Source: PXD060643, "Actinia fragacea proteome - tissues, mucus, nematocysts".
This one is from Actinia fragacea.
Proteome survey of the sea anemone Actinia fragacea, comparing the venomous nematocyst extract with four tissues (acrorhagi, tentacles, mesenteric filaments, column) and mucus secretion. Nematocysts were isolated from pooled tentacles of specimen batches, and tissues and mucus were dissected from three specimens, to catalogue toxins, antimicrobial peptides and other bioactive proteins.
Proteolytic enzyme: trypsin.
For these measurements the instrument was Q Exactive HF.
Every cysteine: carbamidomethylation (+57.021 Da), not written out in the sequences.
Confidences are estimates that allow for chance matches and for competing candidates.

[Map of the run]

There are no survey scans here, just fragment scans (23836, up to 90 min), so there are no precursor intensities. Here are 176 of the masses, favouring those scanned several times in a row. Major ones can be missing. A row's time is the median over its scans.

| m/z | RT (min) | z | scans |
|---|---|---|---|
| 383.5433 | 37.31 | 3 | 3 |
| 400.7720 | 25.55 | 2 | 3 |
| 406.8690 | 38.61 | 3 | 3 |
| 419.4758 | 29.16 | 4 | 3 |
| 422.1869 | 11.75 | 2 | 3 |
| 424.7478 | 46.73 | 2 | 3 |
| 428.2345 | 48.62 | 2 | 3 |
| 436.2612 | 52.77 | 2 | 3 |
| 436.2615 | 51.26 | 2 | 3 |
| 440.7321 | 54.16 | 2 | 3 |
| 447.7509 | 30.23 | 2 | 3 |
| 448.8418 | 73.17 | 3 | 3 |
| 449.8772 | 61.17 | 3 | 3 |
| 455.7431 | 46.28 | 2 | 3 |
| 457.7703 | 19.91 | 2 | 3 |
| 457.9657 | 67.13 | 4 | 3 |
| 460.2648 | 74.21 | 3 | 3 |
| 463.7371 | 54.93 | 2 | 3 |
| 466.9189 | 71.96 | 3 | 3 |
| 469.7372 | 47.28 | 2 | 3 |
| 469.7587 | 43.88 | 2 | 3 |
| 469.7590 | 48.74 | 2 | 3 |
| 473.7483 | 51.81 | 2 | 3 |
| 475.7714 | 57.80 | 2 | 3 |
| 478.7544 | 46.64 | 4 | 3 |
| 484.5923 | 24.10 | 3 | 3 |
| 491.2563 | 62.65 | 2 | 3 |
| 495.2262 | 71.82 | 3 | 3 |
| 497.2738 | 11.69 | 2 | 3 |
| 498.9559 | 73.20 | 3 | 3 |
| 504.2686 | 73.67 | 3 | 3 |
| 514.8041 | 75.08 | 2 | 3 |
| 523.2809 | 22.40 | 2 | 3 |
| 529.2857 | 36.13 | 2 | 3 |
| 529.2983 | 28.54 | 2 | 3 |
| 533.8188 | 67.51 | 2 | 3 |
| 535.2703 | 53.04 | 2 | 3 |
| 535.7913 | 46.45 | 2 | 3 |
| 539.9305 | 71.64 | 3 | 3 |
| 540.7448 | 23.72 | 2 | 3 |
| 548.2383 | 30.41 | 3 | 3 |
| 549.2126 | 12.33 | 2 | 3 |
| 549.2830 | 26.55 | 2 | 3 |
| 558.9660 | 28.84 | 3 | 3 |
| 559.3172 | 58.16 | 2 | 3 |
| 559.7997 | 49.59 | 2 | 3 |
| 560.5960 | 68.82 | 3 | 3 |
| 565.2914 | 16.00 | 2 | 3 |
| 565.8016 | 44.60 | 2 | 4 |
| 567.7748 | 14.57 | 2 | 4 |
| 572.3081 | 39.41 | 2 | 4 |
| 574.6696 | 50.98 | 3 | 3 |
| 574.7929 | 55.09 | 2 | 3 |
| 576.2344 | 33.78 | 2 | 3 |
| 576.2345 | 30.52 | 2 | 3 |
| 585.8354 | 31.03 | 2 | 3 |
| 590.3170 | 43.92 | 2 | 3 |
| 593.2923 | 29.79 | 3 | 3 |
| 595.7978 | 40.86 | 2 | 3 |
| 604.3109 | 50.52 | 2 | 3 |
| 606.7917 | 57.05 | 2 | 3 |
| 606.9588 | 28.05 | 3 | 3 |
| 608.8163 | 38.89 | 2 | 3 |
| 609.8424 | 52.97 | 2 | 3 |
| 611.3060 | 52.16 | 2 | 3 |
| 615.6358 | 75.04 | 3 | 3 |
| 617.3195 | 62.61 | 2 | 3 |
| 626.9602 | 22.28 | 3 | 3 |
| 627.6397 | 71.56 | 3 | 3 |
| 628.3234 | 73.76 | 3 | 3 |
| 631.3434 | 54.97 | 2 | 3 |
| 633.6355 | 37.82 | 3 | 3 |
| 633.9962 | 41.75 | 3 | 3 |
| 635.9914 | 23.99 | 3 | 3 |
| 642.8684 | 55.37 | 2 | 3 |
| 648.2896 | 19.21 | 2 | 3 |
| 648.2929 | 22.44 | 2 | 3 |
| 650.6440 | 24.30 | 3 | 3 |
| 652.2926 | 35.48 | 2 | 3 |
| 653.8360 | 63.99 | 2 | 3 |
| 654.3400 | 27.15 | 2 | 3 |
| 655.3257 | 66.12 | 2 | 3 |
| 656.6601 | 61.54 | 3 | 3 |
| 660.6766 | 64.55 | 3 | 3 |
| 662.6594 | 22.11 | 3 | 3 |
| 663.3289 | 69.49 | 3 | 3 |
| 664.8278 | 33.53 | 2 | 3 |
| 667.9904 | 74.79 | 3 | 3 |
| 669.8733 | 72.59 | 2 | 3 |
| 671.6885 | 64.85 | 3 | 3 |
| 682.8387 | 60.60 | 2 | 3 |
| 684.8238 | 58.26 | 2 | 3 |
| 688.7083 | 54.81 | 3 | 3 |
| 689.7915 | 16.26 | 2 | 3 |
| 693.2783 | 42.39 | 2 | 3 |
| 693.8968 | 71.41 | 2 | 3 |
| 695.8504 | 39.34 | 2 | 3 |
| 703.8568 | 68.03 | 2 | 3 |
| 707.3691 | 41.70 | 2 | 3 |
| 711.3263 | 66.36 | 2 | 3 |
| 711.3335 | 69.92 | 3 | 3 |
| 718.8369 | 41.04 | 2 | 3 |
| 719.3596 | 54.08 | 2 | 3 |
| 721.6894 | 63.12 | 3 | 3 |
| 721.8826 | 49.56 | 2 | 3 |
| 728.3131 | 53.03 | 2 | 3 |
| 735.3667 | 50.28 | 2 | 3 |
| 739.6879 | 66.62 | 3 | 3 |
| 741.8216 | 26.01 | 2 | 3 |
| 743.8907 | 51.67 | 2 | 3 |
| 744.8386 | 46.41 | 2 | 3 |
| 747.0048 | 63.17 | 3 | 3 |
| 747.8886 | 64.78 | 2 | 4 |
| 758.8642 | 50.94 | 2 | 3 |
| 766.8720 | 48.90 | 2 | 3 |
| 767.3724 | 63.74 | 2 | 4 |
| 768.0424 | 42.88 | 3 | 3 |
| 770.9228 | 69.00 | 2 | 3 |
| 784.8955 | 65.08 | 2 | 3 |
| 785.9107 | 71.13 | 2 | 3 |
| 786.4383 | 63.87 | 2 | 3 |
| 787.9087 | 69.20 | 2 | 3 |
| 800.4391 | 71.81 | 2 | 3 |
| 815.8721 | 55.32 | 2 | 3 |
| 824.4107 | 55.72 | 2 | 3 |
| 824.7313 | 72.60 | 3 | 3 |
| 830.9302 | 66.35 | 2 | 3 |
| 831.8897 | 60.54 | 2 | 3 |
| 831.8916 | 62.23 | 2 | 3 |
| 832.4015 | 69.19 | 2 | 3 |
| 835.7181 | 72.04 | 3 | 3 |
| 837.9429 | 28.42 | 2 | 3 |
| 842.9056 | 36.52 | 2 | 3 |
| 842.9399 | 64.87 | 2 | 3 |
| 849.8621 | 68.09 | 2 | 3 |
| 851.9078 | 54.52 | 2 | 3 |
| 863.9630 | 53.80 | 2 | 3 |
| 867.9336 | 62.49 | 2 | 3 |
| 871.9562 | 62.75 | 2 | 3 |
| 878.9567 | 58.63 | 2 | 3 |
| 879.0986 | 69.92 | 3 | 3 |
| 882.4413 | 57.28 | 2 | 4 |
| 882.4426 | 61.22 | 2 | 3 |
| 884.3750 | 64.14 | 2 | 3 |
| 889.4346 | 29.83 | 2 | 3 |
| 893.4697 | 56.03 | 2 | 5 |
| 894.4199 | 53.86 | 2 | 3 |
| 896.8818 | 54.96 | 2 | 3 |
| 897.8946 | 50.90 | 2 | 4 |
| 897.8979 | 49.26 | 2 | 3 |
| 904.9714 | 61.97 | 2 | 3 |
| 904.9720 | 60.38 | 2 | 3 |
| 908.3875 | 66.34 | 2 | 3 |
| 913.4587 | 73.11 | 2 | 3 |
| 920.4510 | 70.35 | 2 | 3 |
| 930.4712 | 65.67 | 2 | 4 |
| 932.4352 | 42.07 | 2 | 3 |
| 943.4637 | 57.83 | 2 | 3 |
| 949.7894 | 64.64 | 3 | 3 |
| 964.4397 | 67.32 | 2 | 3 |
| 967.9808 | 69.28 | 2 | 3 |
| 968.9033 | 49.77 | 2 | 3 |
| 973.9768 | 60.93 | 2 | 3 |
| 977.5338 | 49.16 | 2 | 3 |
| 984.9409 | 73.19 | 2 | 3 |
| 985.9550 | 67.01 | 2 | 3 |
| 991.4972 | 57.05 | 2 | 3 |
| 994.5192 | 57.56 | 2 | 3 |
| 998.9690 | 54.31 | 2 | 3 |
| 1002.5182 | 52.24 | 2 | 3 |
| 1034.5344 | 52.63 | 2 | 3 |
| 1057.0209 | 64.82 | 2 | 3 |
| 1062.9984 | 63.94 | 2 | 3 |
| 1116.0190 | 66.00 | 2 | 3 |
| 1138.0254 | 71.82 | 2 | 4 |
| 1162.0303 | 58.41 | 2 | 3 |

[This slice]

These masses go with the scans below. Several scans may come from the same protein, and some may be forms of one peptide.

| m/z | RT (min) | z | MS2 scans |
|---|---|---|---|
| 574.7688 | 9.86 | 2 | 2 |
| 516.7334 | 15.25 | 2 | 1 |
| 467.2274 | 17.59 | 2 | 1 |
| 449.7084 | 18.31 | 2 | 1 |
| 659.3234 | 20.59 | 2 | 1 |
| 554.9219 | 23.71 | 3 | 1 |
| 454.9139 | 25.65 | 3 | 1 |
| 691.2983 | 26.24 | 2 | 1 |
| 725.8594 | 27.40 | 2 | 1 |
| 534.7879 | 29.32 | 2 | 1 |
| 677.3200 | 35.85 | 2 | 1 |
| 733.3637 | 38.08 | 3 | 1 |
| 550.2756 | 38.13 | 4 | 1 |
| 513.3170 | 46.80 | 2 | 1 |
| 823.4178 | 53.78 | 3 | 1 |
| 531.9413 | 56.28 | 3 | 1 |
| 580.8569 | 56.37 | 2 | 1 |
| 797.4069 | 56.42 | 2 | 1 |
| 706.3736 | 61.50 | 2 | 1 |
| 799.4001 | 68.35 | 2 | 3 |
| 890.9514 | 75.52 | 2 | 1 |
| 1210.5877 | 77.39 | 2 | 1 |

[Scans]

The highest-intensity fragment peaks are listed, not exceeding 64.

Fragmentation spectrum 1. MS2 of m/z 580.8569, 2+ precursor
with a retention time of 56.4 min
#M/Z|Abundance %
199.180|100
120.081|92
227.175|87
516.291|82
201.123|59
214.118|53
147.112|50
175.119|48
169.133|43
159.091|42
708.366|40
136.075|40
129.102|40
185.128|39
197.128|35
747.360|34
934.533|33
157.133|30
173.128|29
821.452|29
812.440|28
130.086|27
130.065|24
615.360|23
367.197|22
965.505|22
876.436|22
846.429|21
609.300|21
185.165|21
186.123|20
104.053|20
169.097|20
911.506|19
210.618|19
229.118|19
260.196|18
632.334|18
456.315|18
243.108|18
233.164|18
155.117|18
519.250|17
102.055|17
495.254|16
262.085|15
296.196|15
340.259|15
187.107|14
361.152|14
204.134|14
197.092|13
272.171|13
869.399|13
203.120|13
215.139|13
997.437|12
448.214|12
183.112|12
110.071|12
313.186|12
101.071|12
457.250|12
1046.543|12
Possible sequences:
- LLLIVNGAYGK: near certain, 99%
Source protein: Alanine--glyoxylate aminotransferase (LOC116301113, A0A6P8IH56, Actinia tenebrosa)
Identified fragments: [(129.102, "y1-H2O"), (130.086, "y1-NH3"), (136.075, "Y immonium"), (147.112, "y1"), (186.123, "y2-H2O"), (187.107, "y2-NH3"), (199.180, "a2"), (204.134, "y2"), (227.175, "b2"), (243.108, "int NGA"), (340.259, "b3"), (367.197, "y3"), (495.254, "y5"), (609.300, "y6"), (708.366, "y7"), (821.452, "y8"), (934.533, "y9")]

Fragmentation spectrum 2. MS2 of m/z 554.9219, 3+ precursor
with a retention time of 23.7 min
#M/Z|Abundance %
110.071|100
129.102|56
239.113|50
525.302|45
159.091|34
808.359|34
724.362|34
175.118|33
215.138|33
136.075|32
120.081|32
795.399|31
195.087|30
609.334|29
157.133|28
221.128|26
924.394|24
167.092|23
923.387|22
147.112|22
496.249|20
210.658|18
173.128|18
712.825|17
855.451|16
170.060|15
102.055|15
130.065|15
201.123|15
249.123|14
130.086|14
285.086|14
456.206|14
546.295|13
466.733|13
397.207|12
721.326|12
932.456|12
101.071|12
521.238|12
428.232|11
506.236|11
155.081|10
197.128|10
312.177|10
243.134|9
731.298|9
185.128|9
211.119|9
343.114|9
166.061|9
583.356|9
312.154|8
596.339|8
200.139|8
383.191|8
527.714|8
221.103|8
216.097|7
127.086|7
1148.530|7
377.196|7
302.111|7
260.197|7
Possible sequences:
- THFESEHADIGTYR: near certain, 99%
Source protein: Coatomer subunit beta (LOC116298079, A0A6P8IBR2, Actinia tenebrosa)
Identified fragments: [(102.055, "E immonium"), (110.071, "H immonium"), (120.081, "F immonium"), (136.075, "Y immonium"), (175.118, "y1"), (211.119, "a2"), (221.103, "b2-H2O"), (239.113, "b2"), (466.733, "y8 2+"), (496.249, "y4"), (521.238, "y13 3+"), (527.714, "b9 2+"), (609.334, "y5"), (712.825, "y12 2+"), (724.362, "y6"), (731.298, "b6"), (795.399, "y7"), (932.456, "y8"), (1148.530, "y10")]

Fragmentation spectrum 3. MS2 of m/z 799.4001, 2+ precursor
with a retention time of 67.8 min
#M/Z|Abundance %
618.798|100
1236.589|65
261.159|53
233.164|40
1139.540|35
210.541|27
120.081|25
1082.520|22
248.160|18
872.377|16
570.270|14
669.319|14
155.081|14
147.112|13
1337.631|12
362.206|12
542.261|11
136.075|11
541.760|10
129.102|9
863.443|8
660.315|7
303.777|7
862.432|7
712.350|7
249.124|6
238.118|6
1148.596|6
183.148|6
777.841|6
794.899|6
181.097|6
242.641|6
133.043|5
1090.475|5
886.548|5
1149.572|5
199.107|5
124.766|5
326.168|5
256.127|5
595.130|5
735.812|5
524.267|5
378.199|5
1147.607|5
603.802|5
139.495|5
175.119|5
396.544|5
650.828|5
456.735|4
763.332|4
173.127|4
Possible sequences:
- LFTPGPLCTSFETK: near certain, 99%
Source protein: Alanine--glyoxylate aminotransferase (LOC116301113, A0A6P8IH56, Actinia tenebrosa)
Identified fragments: [(120.081, "F immonium"), (129.102, "y1-H2O"), (133.043, "C(cam) immonium"), (147.112, "y1"), (155.081, "int PG"), (181.097, "int TP-H2O"), (199.107, "int TP"), (233.164, "a2"), (238.118, "int TPG-H2O"), (248.160, "y2"), (249.124, "int FT"), (256.127, "int TPG"), (261.159, "b2"), (362.206, "b3"), (524.267, "y4"), (541.760, "y9 2+"), (542.261, "y9 2+ iso1"), (570.270, "y10 2+"), (618.798, "y11 2+"), (660.315, "y12-H2O 2+"), (669.319, "y12 2+"), (712.350, "y6"), (872.377, "y7"), (1082.520, "y9"), (1139.540, "y10"), (1236.589, "y11"), (1337.631, "y12")]

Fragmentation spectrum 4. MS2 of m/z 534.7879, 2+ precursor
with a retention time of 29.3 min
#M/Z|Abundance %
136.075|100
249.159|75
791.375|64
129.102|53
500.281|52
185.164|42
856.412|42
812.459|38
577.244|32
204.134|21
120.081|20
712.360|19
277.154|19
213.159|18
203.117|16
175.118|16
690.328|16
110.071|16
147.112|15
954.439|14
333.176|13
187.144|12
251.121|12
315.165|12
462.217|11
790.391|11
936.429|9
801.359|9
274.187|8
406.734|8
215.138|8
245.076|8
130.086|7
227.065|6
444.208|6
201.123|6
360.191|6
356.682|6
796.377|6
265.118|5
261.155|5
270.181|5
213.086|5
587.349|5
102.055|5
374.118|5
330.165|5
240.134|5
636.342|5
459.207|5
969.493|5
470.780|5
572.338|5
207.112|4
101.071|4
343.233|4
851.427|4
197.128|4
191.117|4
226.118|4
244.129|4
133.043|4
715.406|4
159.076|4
Possible sequences:
- VLGSPDPEVR: near certain, 99%
Source protein: Coatomer subunit beta (LOC116298079, A0A6P8IBR2, Actinia tenebrosa)
Identified fragments: [(102.055, "E immonium"), (175.118, "y1"), (185.164, "a2"), (213.159, "b2"), (270.181, "b3"), (274.187, "y2"), (356.682, "y6 2+"), (500.281, "y4"), (712.360, "y6"), (856.412, "y8"), (969.493, "y9")]
Apparently also in the isolation window: LYTIDEEGK [z=2] - y1 147.112, y2 204.134, b2 277.154, y3 333.176, y4 462.217, y5 577.244, y6 690.328, y7 791.375, y8 954.439

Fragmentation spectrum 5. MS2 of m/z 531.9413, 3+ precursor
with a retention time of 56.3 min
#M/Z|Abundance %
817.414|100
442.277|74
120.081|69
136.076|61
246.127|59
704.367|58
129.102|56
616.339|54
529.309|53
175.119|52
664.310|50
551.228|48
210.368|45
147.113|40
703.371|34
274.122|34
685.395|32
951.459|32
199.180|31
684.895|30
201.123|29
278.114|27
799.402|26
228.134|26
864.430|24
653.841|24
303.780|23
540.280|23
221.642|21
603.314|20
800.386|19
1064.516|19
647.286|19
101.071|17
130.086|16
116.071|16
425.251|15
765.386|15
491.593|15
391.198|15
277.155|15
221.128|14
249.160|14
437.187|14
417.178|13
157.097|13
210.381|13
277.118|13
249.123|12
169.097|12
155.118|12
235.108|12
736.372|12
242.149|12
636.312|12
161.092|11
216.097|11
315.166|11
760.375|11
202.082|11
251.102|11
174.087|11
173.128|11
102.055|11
Possible sequences:
- CIYNLLNSSSPAVR: near certain, 99%
Source protein: Coatomer subunit beta (LOC116298079, A0A6P8IBR2, Actinia tenebrosa)
Identified fragments: [(136.076, "Y immonium"), (169.097, "int PA"), (174.087, "int NS-CO"), (175.119, "y1"), (202.082, "int NS"), (221.642, "y4 2+"), (228.134, "int NL"), (246.127, "a2"), (249.160, "int IY-CO"), (274.122, "b2"), (277.155, "int IY"), (278.114, "int YN"), (315.166, "int LNS"), (391.198, "int IYN"), (425.251, "y4-NH3"), (437.187, "b3"), (442.277, "y4"), (529.309, "y5"), (551.228, "b4"), (616.339, "y6"), (647.286, "b5-NH3"), (664.310, "b5"), (703.371, "y7"), (760.375, "b6-NH3"), (799.402, "y8-H2O"), (800.386, "y8-NH3"), (817.414, "y8")]

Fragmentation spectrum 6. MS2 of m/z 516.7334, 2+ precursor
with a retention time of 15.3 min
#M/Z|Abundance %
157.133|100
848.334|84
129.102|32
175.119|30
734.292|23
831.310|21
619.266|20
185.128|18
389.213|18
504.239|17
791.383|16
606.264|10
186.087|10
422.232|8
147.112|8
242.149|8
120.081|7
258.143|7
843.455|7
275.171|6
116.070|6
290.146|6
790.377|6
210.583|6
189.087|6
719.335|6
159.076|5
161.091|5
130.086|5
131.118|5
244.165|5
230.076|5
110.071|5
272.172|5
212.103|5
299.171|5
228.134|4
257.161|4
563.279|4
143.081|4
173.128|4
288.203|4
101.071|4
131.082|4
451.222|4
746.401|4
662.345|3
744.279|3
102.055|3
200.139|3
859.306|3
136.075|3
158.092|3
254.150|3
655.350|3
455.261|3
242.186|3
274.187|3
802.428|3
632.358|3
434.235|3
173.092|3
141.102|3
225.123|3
Possible sequences:
- AINDDDVDR: near certain, 99%
Source protein: Coatomer subunit beta (LOC116298079, A0A6P8IBR2, Actinia tenebrosa)
Identified fragments: [(157.133, "a2"), (158.092, "y1-NH3"), (175.119, "y1"), (185.128, "b2"), (200.139, "int IN-CO"), (228.134, "int IN"), (230.076, "int ND"), (290.146, "y2"), (299.171, "b3"), (389.213, "y3"), (504.239, "y4"), (619.266, "y5"), (734.292, "y6"), (831.310, "y7-NH3"), (848.334, "y7")]

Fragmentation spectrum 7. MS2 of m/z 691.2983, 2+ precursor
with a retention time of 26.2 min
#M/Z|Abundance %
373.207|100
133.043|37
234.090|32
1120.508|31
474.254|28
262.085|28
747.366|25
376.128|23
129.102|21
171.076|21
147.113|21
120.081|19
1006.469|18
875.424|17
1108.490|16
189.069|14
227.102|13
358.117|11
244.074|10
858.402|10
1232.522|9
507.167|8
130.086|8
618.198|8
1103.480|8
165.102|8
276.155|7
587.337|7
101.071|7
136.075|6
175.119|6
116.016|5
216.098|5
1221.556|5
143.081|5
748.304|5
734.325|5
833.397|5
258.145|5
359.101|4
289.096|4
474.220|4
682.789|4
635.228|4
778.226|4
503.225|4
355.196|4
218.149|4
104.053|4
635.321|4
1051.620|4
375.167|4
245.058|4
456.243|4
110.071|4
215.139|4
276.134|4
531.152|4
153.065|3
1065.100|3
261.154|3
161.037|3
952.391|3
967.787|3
Possible sequences:
- CTNMQCLTPEK: near certain, 99%
Source protein: Coatomer subunit beta (LOC116298079, A0A6P8IBR2, Actinia tenebrosa)
Identified fragments: [(101.071, "Q immonium"), (104.053, "M immonium"), (129.102, "y1-H2O"), (130.086, "y1-NH3"), (133.043, "a1"), (147.113, "y1"), (215.139, "int LT"), (216.098, "int TN"), (227.102, "int PE"), (234.090, "a2"), (244.074, "b2-H2O"), (258.145, "y2-H2O"), (262.085, "b2"), (276.155, "y2"), (289.096, "int QC"), (355.196, "y3-H2O"), (358.117, "b3-H2O"), (359.101, "b3-NH3"), (373.207, "y3"), (375.167, "int CLT"), (376.128, "b3"), (456.243, "y4-H2O"), (474.254, "y4"), (503.225, "int QCLT"), (507.167, "b4"), (587.337, "y5"), (618.198, "b5-NH3"), (635.228, "b5"), (682.789, "prec-NH3 2+"), (747.366, "y6"), (778.226, "b6-NH3"), (858.402, "y7-NH3"), (875.424, "y7"), (1006.469, "y8"), (1103.480, "y9-NH3"), (1120.508, "y9"), (1221.556, "y10")]

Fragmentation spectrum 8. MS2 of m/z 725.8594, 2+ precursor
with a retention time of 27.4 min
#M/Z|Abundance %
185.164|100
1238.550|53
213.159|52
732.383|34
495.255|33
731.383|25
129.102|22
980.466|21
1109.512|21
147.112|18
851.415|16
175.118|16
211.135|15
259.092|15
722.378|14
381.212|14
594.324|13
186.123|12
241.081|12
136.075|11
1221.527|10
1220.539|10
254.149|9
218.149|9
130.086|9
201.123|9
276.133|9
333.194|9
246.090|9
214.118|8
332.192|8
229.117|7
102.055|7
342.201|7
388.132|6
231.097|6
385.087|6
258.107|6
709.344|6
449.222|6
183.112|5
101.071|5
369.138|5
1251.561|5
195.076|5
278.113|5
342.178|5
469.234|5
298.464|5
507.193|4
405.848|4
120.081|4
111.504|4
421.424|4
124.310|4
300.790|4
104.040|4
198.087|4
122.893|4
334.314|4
Possible sequences:
- IVEEEEQVNYAK: near certain, 99%
Source protein: Iodotyrosine deiodinase (LOC116302595, A0A6P8IN43, Actinia tenebrosa)
Identified fragments: [(101.071, "Q immonium"), (102.055, "E immonium"), (129.102, "y1-H2O"), (130.086, "y1-NH3"), (136.075, "Y immonium"), (147.112, "y1"), (185.164, "a2"), (186.123, "int VN-CO"), (201.123, "y2-NH3"), (213.159, "b2"), (214.118, "int VN"), (218.149, "y2"), (229.117, "int VE"), (231.097, "int EE-CO"), (241.081, "int EE-H2O"), (258.107, "int EQ"), (259.092, "int EE"), (278.113, "int NY"), (342.178, "int QVN"), (342.201, "b3"), (381.212, "y3"), (388.132, "int EEE"), (495.255, "y4"), (594.324, "y5"), (722.378, "y6"), (851.415, "y7"), (980.466, "y8"), (1109.512, "y9"), (1220.539, "y10-H2O"), (1221.527, "y10-NH3"), (1238.550, "y10")]

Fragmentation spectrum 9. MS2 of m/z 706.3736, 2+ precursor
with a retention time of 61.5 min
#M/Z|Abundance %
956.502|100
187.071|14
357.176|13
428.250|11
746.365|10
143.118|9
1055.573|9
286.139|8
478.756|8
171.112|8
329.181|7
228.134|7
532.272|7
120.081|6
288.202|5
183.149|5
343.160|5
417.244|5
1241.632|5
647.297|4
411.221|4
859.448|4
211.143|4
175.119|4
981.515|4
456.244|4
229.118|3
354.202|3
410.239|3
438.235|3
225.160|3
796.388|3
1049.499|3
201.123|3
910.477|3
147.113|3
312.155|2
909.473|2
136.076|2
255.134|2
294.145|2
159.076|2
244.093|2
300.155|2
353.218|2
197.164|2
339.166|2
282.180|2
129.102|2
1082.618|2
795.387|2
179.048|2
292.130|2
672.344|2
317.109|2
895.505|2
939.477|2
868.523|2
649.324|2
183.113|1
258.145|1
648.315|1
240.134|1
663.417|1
Possible sequences:
- GLGEVPIVDDELR: near certain, 99%
Source protein: Coatomer subunit beta (LOC116298079, A0A6P8IBR2, Actinia tenebrosa)
Identified fragments: [(143.118, "a2"), (159.076, "int GE-CO"), (171.112, "b2"), (175.119, "y1"), (183.149, "int PI-CO"), (187.071, "int GE"), (201.123, "int EV-CO"), (211.143, "int PI"), (228.134, "b3"), (229.118, "int EV"), (286.139, "int GEV"), (288.202, "y2"), (300.155, "int LGE"), (329.181, "a4"), (339.166, "b4-H2O"), (357.176, "b4"), (417.244, "y3"), (428.250, "a5"), (438.235, "b5-H2O"), (456.244, "b5"), (478.756, "y8 2+"), (532.272, "y4"), (647.297, "y5"), (746.365, "y6"), (859.448, "y7"), (939.477, "y8-NH3"), (956.502, "y8"), (1055.573, "y9"), (1241.632, "y11")]

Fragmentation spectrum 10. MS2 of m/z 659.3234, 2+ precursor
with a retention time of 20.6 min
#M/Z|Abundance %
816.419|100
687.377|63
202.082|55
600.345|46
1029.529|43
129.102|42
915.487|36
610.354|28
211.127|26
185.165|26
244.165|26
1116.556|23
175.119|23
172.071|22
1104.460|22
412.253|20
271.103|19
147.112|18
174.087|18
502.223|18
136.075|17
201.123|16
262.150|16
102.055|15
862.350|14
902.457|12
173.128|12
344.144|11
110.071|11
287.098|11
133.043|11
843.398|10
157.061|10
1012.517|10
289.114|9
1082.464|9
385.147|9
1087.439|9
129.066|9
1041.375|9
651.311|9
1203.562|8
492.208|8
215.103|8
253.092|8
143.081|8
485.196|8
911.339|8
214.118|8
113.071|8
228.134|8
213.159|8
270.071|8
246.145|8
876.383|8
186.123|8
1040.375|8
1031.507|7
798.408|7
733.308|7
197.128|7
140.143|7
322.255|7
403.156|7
Possible sequences:
- NSSNVESPQLSR: near certain, 99%
Source protein: Eukaryotic translation initiation factor 4E type 3-like (LOC116296652, A0A6P8I795, Actinia tenebrosa)
Identified fragments: [(102.055, "E immonium"), (173.128, "int LS-CO"), (174.087, "a2"), (175.119, "y1"), (186.123, "int NV-CO"), (201.123, "int LS"), (202.082, "b2"), (214.118, "int NV"), (262.150, "y2"), (271.103, "b3-H2O"), (289.114, "b3"), (385.147, "b4-H2O"), (403.156, "b4"), (485.196, "b5-NH3"), (502.223, "b5"), (600.345, "y5"), (687.377, "y6"), (798.408, "y7-H2O"), (816.419, "y7"), (915.487, "y8"), (1029.529, "y9"), (1116.556, "y10")]

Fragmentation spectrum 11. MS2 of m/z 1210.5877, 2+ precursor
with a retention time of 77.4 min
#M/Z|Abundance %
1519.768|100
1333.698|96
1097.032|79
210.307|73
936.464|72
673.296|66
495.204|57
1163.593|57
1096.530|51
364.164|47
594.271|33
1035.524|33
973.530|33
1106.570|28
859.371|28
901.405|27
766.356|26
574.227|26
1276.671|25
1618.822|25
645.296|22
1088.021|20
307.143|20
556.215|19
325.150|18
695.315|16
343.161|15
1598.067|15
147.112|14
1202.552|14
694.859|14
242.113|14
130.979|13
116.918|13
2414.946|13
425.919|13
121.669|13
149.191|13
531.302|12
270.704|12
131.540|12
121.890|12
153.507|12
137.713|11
Possible sequences:
- VEPGSTCAVWGLGAVGLATVMGCK: near certain, 99%
Source protein: S-(hydroxymethyl)glutathione dehydrogenase (LOC116288230, A0A6P8HDZ0, Actinia tenebrosa)
Identified fragments: [(147.112, "y1"), (242.113, "int PGS"), (307.143, "y2"), (343.161, "int PGST"), (364.164, "y3"), (495.204, "y4"), (574.227, "int PGSTCA"), (594.271, "y5"), (695.315, "y6"), (766.356, "y7"), (901.405, "b9"), (936.464, "y9"), (1035.524, "y10"), (1088.021, "y22-NH3 2+"), (1096.530, "y22 2+"), (1097.032, "y22 2+ iso1"), (1106.570, "y11"), (1163.593, "y12"), (1276.671, "y13"), (1333.698, "y14"), (1519.768, "y15"), (1618.822, "y16")]

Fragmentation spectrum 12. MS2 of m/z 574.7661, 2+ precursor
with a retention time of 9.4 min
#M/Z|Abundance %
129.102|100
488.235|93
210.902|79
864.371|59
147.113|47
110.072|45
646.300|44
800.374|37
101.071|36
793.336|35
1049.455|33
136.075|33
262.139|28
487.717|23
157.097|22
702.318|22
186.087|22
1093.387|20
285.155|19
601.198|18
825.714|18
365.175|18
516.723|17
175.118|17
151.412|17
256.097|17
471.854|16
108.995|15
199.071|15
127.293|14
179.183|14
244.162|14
Possible sequences:
- VGQAM[Oxidation]ASPEDK: near certain, 99%
Source protein: Dolichyl-diphosphooligosaccharide--protein glycosyltransferase subunit STT3A (LOC116300817, A0A6P8IG25, Actinia tenebrosa)
Identified fragments: [(101.071, "Q immonium"), (129.102, "a2"), (147.113, "y1"), (157.097, "b2"), (186.087, "int GQ"), (262.139, "y2"), (285.155, "b3"), (487.717, "y9-H2O 2+"), (488.235, "y4"), (516.723, "y10-NH3 2+"), (646.300, "y6"), (793.336, "y7"), (800.374, "y8-CH4SO"), (864.371, "y8"), (1049.455, "y10")]

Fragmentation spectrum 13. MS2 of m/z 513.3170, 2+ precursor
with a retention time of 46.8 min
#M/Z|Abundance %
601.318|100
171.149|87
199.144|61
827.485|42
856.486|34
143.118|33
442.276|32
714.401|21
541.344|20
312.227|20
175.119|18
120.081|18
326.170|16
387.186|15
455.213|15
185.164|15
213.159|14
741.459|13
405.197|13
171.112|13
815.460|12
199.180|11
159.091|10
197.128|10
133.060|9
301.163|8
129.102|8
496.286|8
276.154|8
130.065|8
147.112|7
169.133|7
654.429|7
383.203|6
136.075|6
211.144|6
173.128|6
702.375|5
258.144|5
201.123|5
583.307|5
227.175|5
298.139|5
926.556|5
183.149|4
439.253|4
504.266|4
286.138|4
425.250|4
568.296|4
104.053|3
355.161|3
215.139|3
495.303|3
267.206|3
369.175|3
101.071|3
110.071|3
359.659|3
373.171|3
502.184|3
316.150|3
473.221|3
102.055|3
Possible sequences:
- VVLLPVEEK: near certain, 99%
Source protein: Uncharacterized protein LOC116304803 (LOC116304803, A0A6P8IU58, Actinia tenebrosa)
Identified fragments: [(102.055, "E immonium"), (129.102, "y1-H2O"), (147.112, "y1"), (169.133, "int PV-CO"), (171.149, "a2"), (183.149, "int LP-CO"), (185.164, "int VL-CO"), (197.128, "int PV"), (199.144, "b2"), (199.180, "int LL-CO"), (211.144, "int LP"), (213.159, "int VL"), (227.175, "int LL"), (258.144, "y2-H2O"), (276.154, "y2"), (301.163, "y5 2+"), (312.227, "b3"), (326.170, "int PVE"), (387.186, "y3-H2O"), (405.197, "y3"), (439.253, "int LPVE"), (455.213, "int PVEE"), (504.266, "y4"), (583.307, "y5-H2O"), (601.318, "y5"), (714.401, "y6"), (827.485, "y7"), (926.556, "y8")]
Apparently also in the isolation window: AVDSLVPIGR [z=2] - b2 171.112, y1 175.119, b3 286.138, b4 373.171, y4 442.276, y5 541.344, y6 654.429, y7 741.459, y8 856.486

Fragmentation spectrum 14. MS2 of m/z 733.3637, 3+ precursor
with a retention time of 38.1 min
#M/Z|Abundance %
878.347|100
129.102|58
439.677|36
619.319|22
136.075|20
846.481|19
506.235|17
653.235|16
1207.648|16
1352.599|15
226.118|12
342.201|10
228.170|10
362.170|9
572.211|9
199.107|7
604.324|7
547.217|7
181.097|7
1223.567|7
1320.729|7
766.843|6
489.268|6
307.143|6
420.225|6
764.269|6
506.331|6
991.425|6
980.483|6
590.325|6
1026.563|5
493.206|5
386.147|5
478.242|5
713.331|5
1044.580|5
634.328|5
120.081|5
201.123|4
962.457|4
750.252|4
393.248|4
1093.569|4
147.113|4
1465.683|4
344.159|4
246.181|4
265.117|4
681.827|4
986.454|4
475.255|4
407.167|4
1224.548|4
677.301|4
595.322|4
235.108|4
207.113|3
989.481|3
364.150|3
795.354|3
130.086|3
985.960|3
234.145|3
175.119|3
Possible sequences:
- VKPGDHVIPTYIPQCGECK: near certain, 99%
Source protein: S-(hydroxymethyl)glutathione dehydrogenase (LOC116288230, A0A6P8HDZ0, Actinia tenebrosa)
Identified fragments: [(129.102, "y1-H2O"), (130.086, "y1-NH3"), (136.075, "Y immonium"), (147.113, "y1"), (181.097, "int PT-H2O"), (199.107, "int PT"), (226.118, "int PQ"), (228.170, "b2"), (265.117, "int TY"), (307.143, "y2"), (344.159, "int PTY-H2O"), (362.170, "int PTY"), (386.147, "int PQC"), (407.167, "int PGDH"), (439.677, "y7 2+"), (475.255, "int IPTY"), (493.206, "y4"), (506.235, "int PGDHV"), (572.211, "int PQCGE"), (595.322, "b11-H2O 2+"), (604.324, "b11 2+"), (619.319, "int PGDHVI"), (634.328, "b6"), (653.235, "y5"), (764.269, "y6-NH3"), (846.481, "b8"), (878.347, "y7"), (985.960, "y17 2+"), (986.454, "y17 2+ iso1"), (991.425, "y8"), (1026.563, "b10-H2O"), (1044.580, "b10"), (1207.648, "b11"), (1320.729, "b12"), (1352.599, "y11"), (1465.683, "y12")]

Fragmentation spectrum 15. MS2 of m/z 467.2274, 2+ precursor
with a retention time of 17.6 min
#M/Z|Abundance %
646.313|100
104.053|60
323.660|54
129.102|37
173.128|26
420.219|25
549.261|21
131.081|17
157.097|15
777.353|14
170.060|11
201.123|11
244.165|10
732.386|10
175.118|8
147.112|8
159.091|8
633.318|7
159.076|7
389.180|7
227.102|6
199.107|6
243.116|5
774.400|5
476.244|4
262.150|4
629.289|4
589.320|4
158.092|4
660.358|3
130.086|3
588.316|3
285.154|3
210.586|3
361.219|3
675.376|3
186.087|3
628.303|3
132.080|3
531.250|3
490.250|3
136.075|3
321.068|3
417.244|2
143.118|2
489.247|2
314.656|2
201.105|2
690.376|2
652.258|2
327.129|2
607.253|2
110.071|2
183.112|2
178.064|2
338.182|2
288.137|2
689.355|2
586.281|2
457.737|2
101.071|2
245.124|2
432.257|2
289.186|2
Possible sequences:
- GVMPEGTSR: near certain, 99%
Source protein: S-(hydroxymethyl)glutathione dehydrogenase (LOC116288230, A0A6P8HDZ0, Actinia tenebrosa)
Identified fragments: [(104.053, "M immonium"), (129.102, "a2"), (131.081, "int GT-CO"), (157.097, "b2"), (158.092, "y1-NH3"), (159.076, "int GT"), (175.118, "y1"), (199.107, "int PE-CO"), (227.102, "int PE"), (245.124, "y2-NH3"), (262.150, "y2"), (288.137, "b3"), (314.656, "y6-H2O 2+"), (323.660, "y6 2+"), (389.180, "y7 2+"), (420.219, "y4"), (531.250, "y5-H2O"), (549.261, "y5"), (628.303, "y6-H2O"), (629.289, "y6-NH3"), (646.313, "y6"), (777.353, "y7")]

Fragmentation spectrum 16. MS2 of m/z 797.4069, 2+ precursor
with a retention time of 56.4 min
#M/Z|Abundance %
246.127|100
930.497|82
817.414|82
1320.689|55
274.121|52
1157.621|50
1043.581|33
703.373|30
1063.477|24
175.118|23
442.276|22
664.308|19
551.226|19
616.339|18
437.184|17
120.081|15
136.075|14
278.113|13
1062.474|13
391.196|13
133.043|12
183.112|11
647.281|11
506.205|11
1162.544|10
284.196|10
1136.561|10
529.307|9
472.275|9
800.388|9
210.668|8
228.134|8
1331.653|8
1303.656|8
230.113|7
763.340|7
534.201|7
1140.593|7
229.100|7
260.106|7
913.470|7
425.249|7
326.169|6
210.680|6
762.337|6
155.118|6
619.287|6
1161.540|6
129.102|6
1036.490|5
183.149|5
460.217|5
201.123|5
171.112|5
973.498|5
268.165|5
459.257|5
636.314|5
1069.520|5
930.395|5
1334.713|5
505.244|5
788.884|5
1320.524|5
Same neutral mass as scan 5, at another charge and at about the same time. The peaks in common include that scan's b4, b5, y1, y4, y5, y6, y7 and y8.
Possible sequences:
- CIYNLLNSSSPAVR: near certain, 99%
Source protein: Coatomer subunit beta (LOC116298079, A0A6P8IBR2, Actinia tenebrosa)
Identified fragments: [(133.043, "a1"), (136.075, "Y immonium"), (171.112, "int AV"), (175.118, "y1"), (228.134, "int NL"), (246.127, "a2"), (268.165, "int PAV"), (274.121, "b2"), (278.113, "int YN"), (391.196, "int IYN"), (425.249, "y4-NH3"), (437.184, "b3"), (442.276, "y4"), (529.307, "y5"), (534.201, "b4-NH3"), (551.226, "b4"), (616.339, "y6"), (636.314, "a5"), (647.281, "b5-NH3"), (664.308, "b5"), (703.373, "y7"), (788.884, "prec-NH3 2+"), (800.388, "y8-NH3"), (817.414, "y8"), (913.470, "y9-NH3"), (930.497, "y9"), (1043.581, "y10"), (1140.593, "y11-NH3"), (1157.621, "y11"), (1303.656, "y12-NH3"), (1320.689, "y12")]

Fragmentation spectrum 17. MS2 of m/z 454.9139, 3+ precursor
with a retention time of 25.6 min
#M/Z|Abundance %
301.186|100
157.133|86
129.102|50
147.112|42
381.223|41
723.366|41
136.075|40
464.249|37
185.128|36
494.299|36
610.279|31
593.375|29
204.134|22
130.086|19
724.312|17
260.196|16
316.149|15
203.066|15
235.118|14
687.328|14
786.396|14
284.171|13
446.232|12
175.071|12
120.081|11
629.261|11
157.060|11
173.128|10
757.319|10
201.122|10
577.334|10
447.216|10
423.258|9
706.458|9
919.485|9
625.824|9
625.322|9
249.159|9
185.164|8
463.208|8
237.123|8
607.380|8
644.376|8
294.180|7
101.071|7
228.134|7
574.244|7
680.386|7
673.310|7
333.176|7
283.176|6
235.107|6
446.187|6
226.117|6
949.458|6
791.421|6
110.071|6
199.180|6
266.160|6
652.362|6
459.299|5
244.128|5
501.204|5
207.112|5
Possible sequences:
- LSDKDQVIYPGK: near certain, 99%
Source protein: Alanine--glyoxylate aminotransferase (LOC116301113, A0A6P8IH56, Actinia tenebrosa)
Identified fragments: [(101.071, "Q immonium"), (129.102, "y1-H2O"), (130.086, "y1-NH3"), (136.075, "Y immonium"), (147.112, "y1"), (173.128, "a2"), (201.122, "b2"), (204.134, "y2"), (283.176, "y3-H2O"), (301.186, "y3"), (316.149, "b3"), (446.187, "int SDKD"), (464.249, "y4"), (577.334, "y5"), (625.322, "y11 2+"), (625.824, "y11 2+ iso1"), (687.328, "b6"), (786.396, "b7"), (919.485, "y8")]

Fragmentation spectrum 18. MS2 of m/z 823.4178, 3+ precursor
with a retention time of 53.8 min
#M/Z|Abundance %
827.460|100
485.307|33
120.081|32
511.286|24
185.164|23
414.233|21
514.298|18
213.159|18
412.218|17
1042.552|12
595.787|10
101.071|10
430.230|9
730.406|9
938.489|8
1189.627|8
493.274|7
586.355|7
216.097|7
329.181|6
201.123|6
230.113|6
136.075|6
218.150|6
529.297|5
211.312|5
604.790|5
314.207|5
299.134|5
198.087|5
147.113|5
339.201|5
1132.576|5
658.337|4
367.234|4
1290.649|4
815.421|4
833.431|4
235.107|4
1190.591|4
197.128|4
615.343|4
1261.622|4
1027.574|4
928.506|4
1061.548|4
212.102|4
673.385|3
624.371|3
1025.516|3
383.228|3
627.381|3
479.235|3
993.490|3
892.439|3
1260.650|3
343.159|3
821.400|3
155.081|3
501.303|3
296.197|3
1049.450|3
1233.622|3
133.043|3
Possible sequences:
- LVTADGTYATQSAFSQPGSTPGLAK: near certain, 99%
Source protein: Coatomer subunit beta (LOC116298079, A0A6P8IBR2, Actinia tenebrosa)
Identified fragments: [(101.071, "Q immonium"), (120.081, "F immonium"), (136.075, "Y immonium"), (147.113, "y1"), (155.081, "int PG"), (185.164, "a2"), (198.087, "int QS-H2O"), (201.123, "y2-NH3"), (212.102, "int TQ-H2O"), (213.159, "b2"), (216.097, "int QS"), (218.150, "y2"), (230.113, "int TQ"), (235.107, "int YA"), (296.197, "b3-H2O"), (314.207, "b3"), (339.201, "int PGLA"), (343.159, "int PGST"), (367.234, "b4-H2O"), (414.233, "y9 2+"), (485.307, "y5"), (586.355, "y6"), (658.337, "b7"), (673.385, "y7"), (730.406, "y8"), (815.421, "y17-H2O 2+"), (821.400, "b8"), (827.460, "y9"), (892.439, "b9"), (938.489, "y10-NH3"), (993.490, "b10"), (1025.516, "y11-NH3"), (1042.552, "y11"), (1189.627, "y12"), (1260.650, "y13")]

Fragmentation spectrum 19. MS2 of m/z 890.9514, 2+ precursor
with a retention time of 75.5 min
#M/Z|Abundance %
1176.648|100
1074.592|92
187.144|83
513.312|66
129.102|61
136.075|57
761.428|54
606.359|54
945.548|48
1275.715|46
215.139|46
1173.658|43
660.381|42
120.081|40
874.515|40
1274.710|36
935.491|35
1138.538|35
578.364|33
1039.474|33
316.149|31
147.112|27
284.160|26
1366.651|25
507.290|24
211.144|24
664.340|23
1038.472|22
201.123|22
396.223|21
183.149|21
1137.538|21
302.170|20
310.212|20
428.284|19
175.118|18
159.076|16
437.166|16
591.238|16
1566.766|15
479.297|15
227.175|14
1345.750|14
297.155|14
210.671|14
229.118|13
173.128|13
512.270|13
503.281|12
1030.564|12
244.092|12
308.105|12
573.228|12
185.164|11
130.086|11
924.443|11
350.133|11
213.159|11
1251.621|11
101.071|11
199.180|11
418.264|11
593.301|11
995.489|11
Possible sequences:
- TLSLDIVDQ[Deamidated]YENLEK: very likely, 85%
- TLSLDIVDQYEN[Deamidated]LEK: long shot, 5%
The site of the modification is ambiguous.
Source protein: Alanine--glyoxylate aminotransferase (LOC116301113, A0A6P8IH56, Actinia tenebrosa)
Identified fragments for the leading candidate: [(129.102, "y1-H2O"), (130.086, "y1-NH3"), (136.075, "Y immonium"), (147.112, "y1"), (187.144, "a2"), (215.139, "b2"), (284.160, "b3-H2O"), (302.170, "b3"), (503.281, "y4"), (512.270, "b5-H2O"), (924.443, "y7"), (1039.474, "y8"), (1138.538, "y9"), (1251.621, "y10"), (1366.651, "y11"), (1566.766, "y13")]

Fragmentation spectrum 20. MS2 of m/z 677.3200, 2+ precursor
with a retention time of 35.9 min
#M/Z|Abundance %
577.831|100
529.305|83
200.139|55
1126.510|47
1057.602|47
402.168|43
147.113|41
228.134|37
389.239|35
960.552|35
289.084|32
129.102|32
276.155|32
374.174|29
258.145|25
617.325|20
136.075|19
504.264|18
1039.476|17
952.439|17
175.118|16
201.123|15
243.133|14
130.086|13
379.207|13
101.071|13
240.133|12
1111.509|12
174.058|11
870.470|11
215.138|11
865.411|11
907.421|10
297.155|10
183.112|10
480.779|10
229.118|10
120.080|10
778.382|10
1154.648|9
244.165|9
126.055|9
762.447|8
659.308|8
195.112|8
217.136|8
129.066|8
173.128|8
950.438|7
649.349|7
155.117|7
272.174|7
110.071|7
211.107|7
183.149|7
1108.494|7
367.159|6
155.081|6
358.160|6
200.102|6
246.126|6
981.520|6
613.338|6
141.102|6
Possible sequences:
- NLSSSSGLNDGFR: very likely, 90%
Source protein: F-BAR domain only protein 2-like (LOC116302768, A0A6P8IMG3, Actinia tenebrosa)
Identified fragments: [(120.080, "F immonium"), (175.118, "y1"), (200.139, "a2"), (211.107, "b2-NH3"), (228.134, "b2"), (240.133, "int SGL-H2O"), (258.145, "int SGL"), (297.155, "b3-H2O"), (379.207, "y3"), (778.382, "y7"), (865.411, "y8"), (952.439, "y9"), (1039.476, "y10"), (1108.494, "y11-H2O"), (1126.510, "y11")]

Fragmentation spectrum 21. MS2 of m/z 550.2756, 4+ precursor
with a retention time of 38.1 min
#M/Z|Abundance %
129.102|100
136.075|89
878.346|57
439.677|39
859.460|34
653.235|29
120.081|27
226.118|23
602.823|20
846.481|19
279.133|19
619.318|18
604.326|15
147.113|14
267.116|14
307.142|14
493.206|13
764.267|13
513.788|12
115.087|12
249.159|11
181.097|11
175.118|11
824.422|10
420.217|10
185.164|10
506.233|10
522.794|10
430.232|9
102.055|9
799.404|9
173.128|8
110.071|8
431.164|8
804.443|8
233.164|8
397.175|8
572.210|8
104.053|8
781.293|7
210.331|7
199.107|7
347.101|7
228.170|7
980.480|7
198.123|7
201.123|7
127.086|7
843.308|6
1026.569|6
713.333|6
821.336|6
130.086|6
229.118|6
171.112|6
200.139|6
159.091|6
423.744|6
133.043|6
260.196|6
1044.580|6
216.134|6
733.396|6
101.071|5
Same neutral mass as scan 14, in a different charge state and at about the same time. The peaks in common include that scan's b10, b11 2+, y1, y2, y4, y5, y7 and y7 2+.
Possible sequences:
- VKPGDHVIPTYIPQCGECK: near certain, 99%
Source protein: S-(hydroxymethyl)glutathione dehydrogenase (LOC116288230, A0A6P8HDZ0, Actinia tenebrosa)
Identified fragments: [(101.071, "Q immonium"), (102.055, "E immonium"), (110.071, "H immonium"), (129.102, "y1-H2O"), (130.086, "y1-NH3"), (133.043, "C(cam) immonium"), (136.075, "Y immonium"), (147.113, "y1"), (171.112, "int PT-CO"), (181.097, "int PT-H2O"), (198.123, "int PQ-CO"), (199.107, "int PT"), (226.118, "int PQ"), (228.170, "b2"), (307.142, "y2"), (347.101, "int CGE"), (423.744, "b8 2+"), (431.164, "y7-NH3 2+"), (439.677, "y7 2+"), (493.206, "y4"), (506.233, "int PGDHV"), (513.788, "b10-H2O 2+"), (522.794, "b10 2+"), (572.210, "int PQCGE"), (604.326, "b11 2+"), (619.318, "int PGDHVI"), (653.235, "y5"), (733.396, "b7"), (764.267, "y6-NH3"), (781.293, "y6"), (846.481, "b8"), (878.346, "y7"), (1026.569, "b10-H2O"), (1044.580, "b10")]

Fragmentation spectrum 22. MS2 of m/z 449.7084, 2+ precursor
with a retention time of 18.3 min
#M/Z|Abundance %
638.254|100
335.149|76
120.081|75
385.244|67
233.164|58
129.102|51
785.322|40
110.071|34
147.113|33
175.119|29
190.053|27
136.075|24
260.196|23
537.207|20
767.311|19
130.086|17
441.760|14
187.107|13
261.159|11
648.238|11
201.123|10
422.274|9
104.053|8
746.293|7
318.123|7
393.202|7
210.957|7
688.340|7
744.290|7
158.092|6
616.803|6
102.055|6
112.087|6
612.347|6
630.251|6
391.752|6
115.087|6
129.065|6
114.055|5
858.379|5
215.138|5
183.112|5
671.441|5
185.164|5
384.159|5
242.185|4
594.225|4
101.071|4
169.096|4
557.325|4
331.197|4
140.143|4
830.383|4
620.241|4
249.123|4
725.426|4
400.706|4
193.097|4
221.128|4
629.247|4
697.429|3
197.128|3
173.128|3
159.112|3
Possible sequences:
- IFTSDCR: very likely, 90%
Source protein: Coatomer subunit beta (LOC116298079, A0A6P8IBR2, Actinia tenebrosa)
Identified fragments: [(112.087, "R-NH3 immonium"), (120.081, "F immonium"), (158.092, "y1-NH3"), (175.119, "y1"), (221.128, "int FT-CO"), (233.164, "a2"), (249.123, "int FT"), (261.159, "b2"), (318.123, "y2-NH3"), (335.149, "y2"), (384.159, "y6-H2O 2+"), (537.207, "y4"), (620.241, "y5-H2O"), (638.254, "y5"), (767.311, "y6-H2O"), (785.322, "y6")]

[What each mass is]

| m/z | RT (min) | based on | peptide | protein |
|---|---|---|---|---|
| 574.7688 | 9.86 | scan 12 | VGQAM[Oxidation]ASPEDK | Dolichyl-diphosphooligosaccharide--protein glycosyltransferase subunit STT3A (A0A6P8IG25) |
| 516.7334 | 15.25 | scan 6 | AINDDDVDR | Coatomer subunit beta (A0A6P8IBR2) |
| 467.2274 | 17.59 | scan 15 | GVMPEGTSR | S-(hydroxymethyl)glutathione dehydrogenase (A0A6P8HDZ0) |
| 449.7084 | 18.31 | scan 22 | IFTSDCR | Coatomer subunit beta (A0A6P8IBR2) |
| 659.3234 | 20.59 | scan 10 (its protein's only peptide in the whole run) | NSSNVESPQLSR | Eukaryotic translation initiation factor 4E type 3-like (A0A6P8I795) (rests on one peptide) |
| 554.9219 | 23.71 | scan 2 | THFESEHADIGTYR | Coatomer subunit beta (A0A6P8IBR2) |
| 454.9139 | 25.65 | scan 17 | LSDKDQVIYPGK | Alanine--glyoxylate aminotransferase (A0A6P8IH56) |
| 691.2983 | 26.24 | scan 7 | CTNMQCLTPEK | Coatomer subunit beta (A0A6P8IBR2) |
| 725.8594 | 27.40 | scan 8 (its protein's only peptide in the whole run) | IVEEEEQVNYAK | Iodotyrosine deiodinase (A0A6P8IN43) (rests on one peptide) |
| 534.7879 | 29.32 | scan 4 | VLGSPDPEVR | Coatomer subunit beta (A0A6P8IBR2) |
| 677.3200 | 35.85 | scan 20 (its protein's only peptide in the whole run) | NLSSSSGLNDGFR | F-BAR domain only protein 2-like (A0A6P8IMG3) (rests on one peptide) |
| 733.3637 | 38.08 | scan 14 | VKPGDHVIPTYIPQCGECK | S-(hydroxymethyl)glutathione dehydrogenase (A0A6P8HDZ0) |
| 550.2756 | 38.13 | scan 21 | VKPGDHVIPTYIPQCGECK | S-(hydroxymethyl)glutathione dehydrogenase (A0A6P8HDZ0) |
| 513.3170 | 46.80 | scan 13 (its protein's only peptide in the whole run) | VVLLPVEEK | Uncharacterized protein LOC116304803 (A0A6P8IU58) (rests on one peptide) |
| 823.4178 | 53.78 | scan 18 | LVTADGTYATQSAFSQPGSTPGLAK | Coatomer subunit beta (A0A6P8IBR2) |
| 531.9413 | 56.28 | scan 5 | CIYNLLNSSSPAVR | Coatomer subunit beta (A0A6P8IBR2) |
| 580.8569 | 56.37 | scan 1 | LLLIVNGAYGK | Alanine--glyoxylate aminotransferase (A0A6P8IH56) |
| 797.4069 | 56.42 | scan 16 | CIYNLLNSSSPAVR | Coatomer subunit beta (A0A6P8IBR2) |
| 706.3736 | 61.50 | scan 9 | GLGEVPIVDDELR | Coatomer subunit beta (A0A6P8IBR2) |
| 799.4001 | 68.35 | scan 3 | LFTPGPLCTSFETK | Alanine--glyoxylate aminotransferase (A0A6P8IH56) |
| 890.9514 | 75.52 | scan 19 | TLSLDIVDQ[Deamidated]YENLEK (site uncertain) | Alanine--glyoxylate aminotransferase (A0A6P8IH56) |
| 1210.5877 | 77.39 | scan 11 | VEPGSTCAVWGLGAVGLATVMGCK | S-(hydroxymethyl)glutathione dehydrogenase (A0A6P8HDZ0) |

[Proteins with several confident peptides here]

- Scans 1, 3, 17 and 19: 4 peptides of Alanine--glyoxylate aminotransferase (LOC116301113, A0A6P8IH56, Actinia tenebrosa). These scans cover residues 54-67, 131-141, 270-284 and 369-380 of its 422 residues.
- Scans 2, 4, 5, 6, 7, 9, 16, 18 and 22: 8 peptides of Coatomer subunit beta (LOC116298079, A0A6P8IBR2, Actinia tenebrosa). These scans cover residues 249-262, 329-338, 368-381, 483-495, 518-542, 613-621, 639-645 and 881-891 of its 959 residues.
- Scans 11, 14, 15 and 21: 3 peptides of S-(hydroxymethyl)glutathione dehydrogenase (LOC116288230, A0A6P8HDZ0, Actinia tenebrosa). These scans cover residues 86-104, 124-132 and 192-215 of its 377 residues.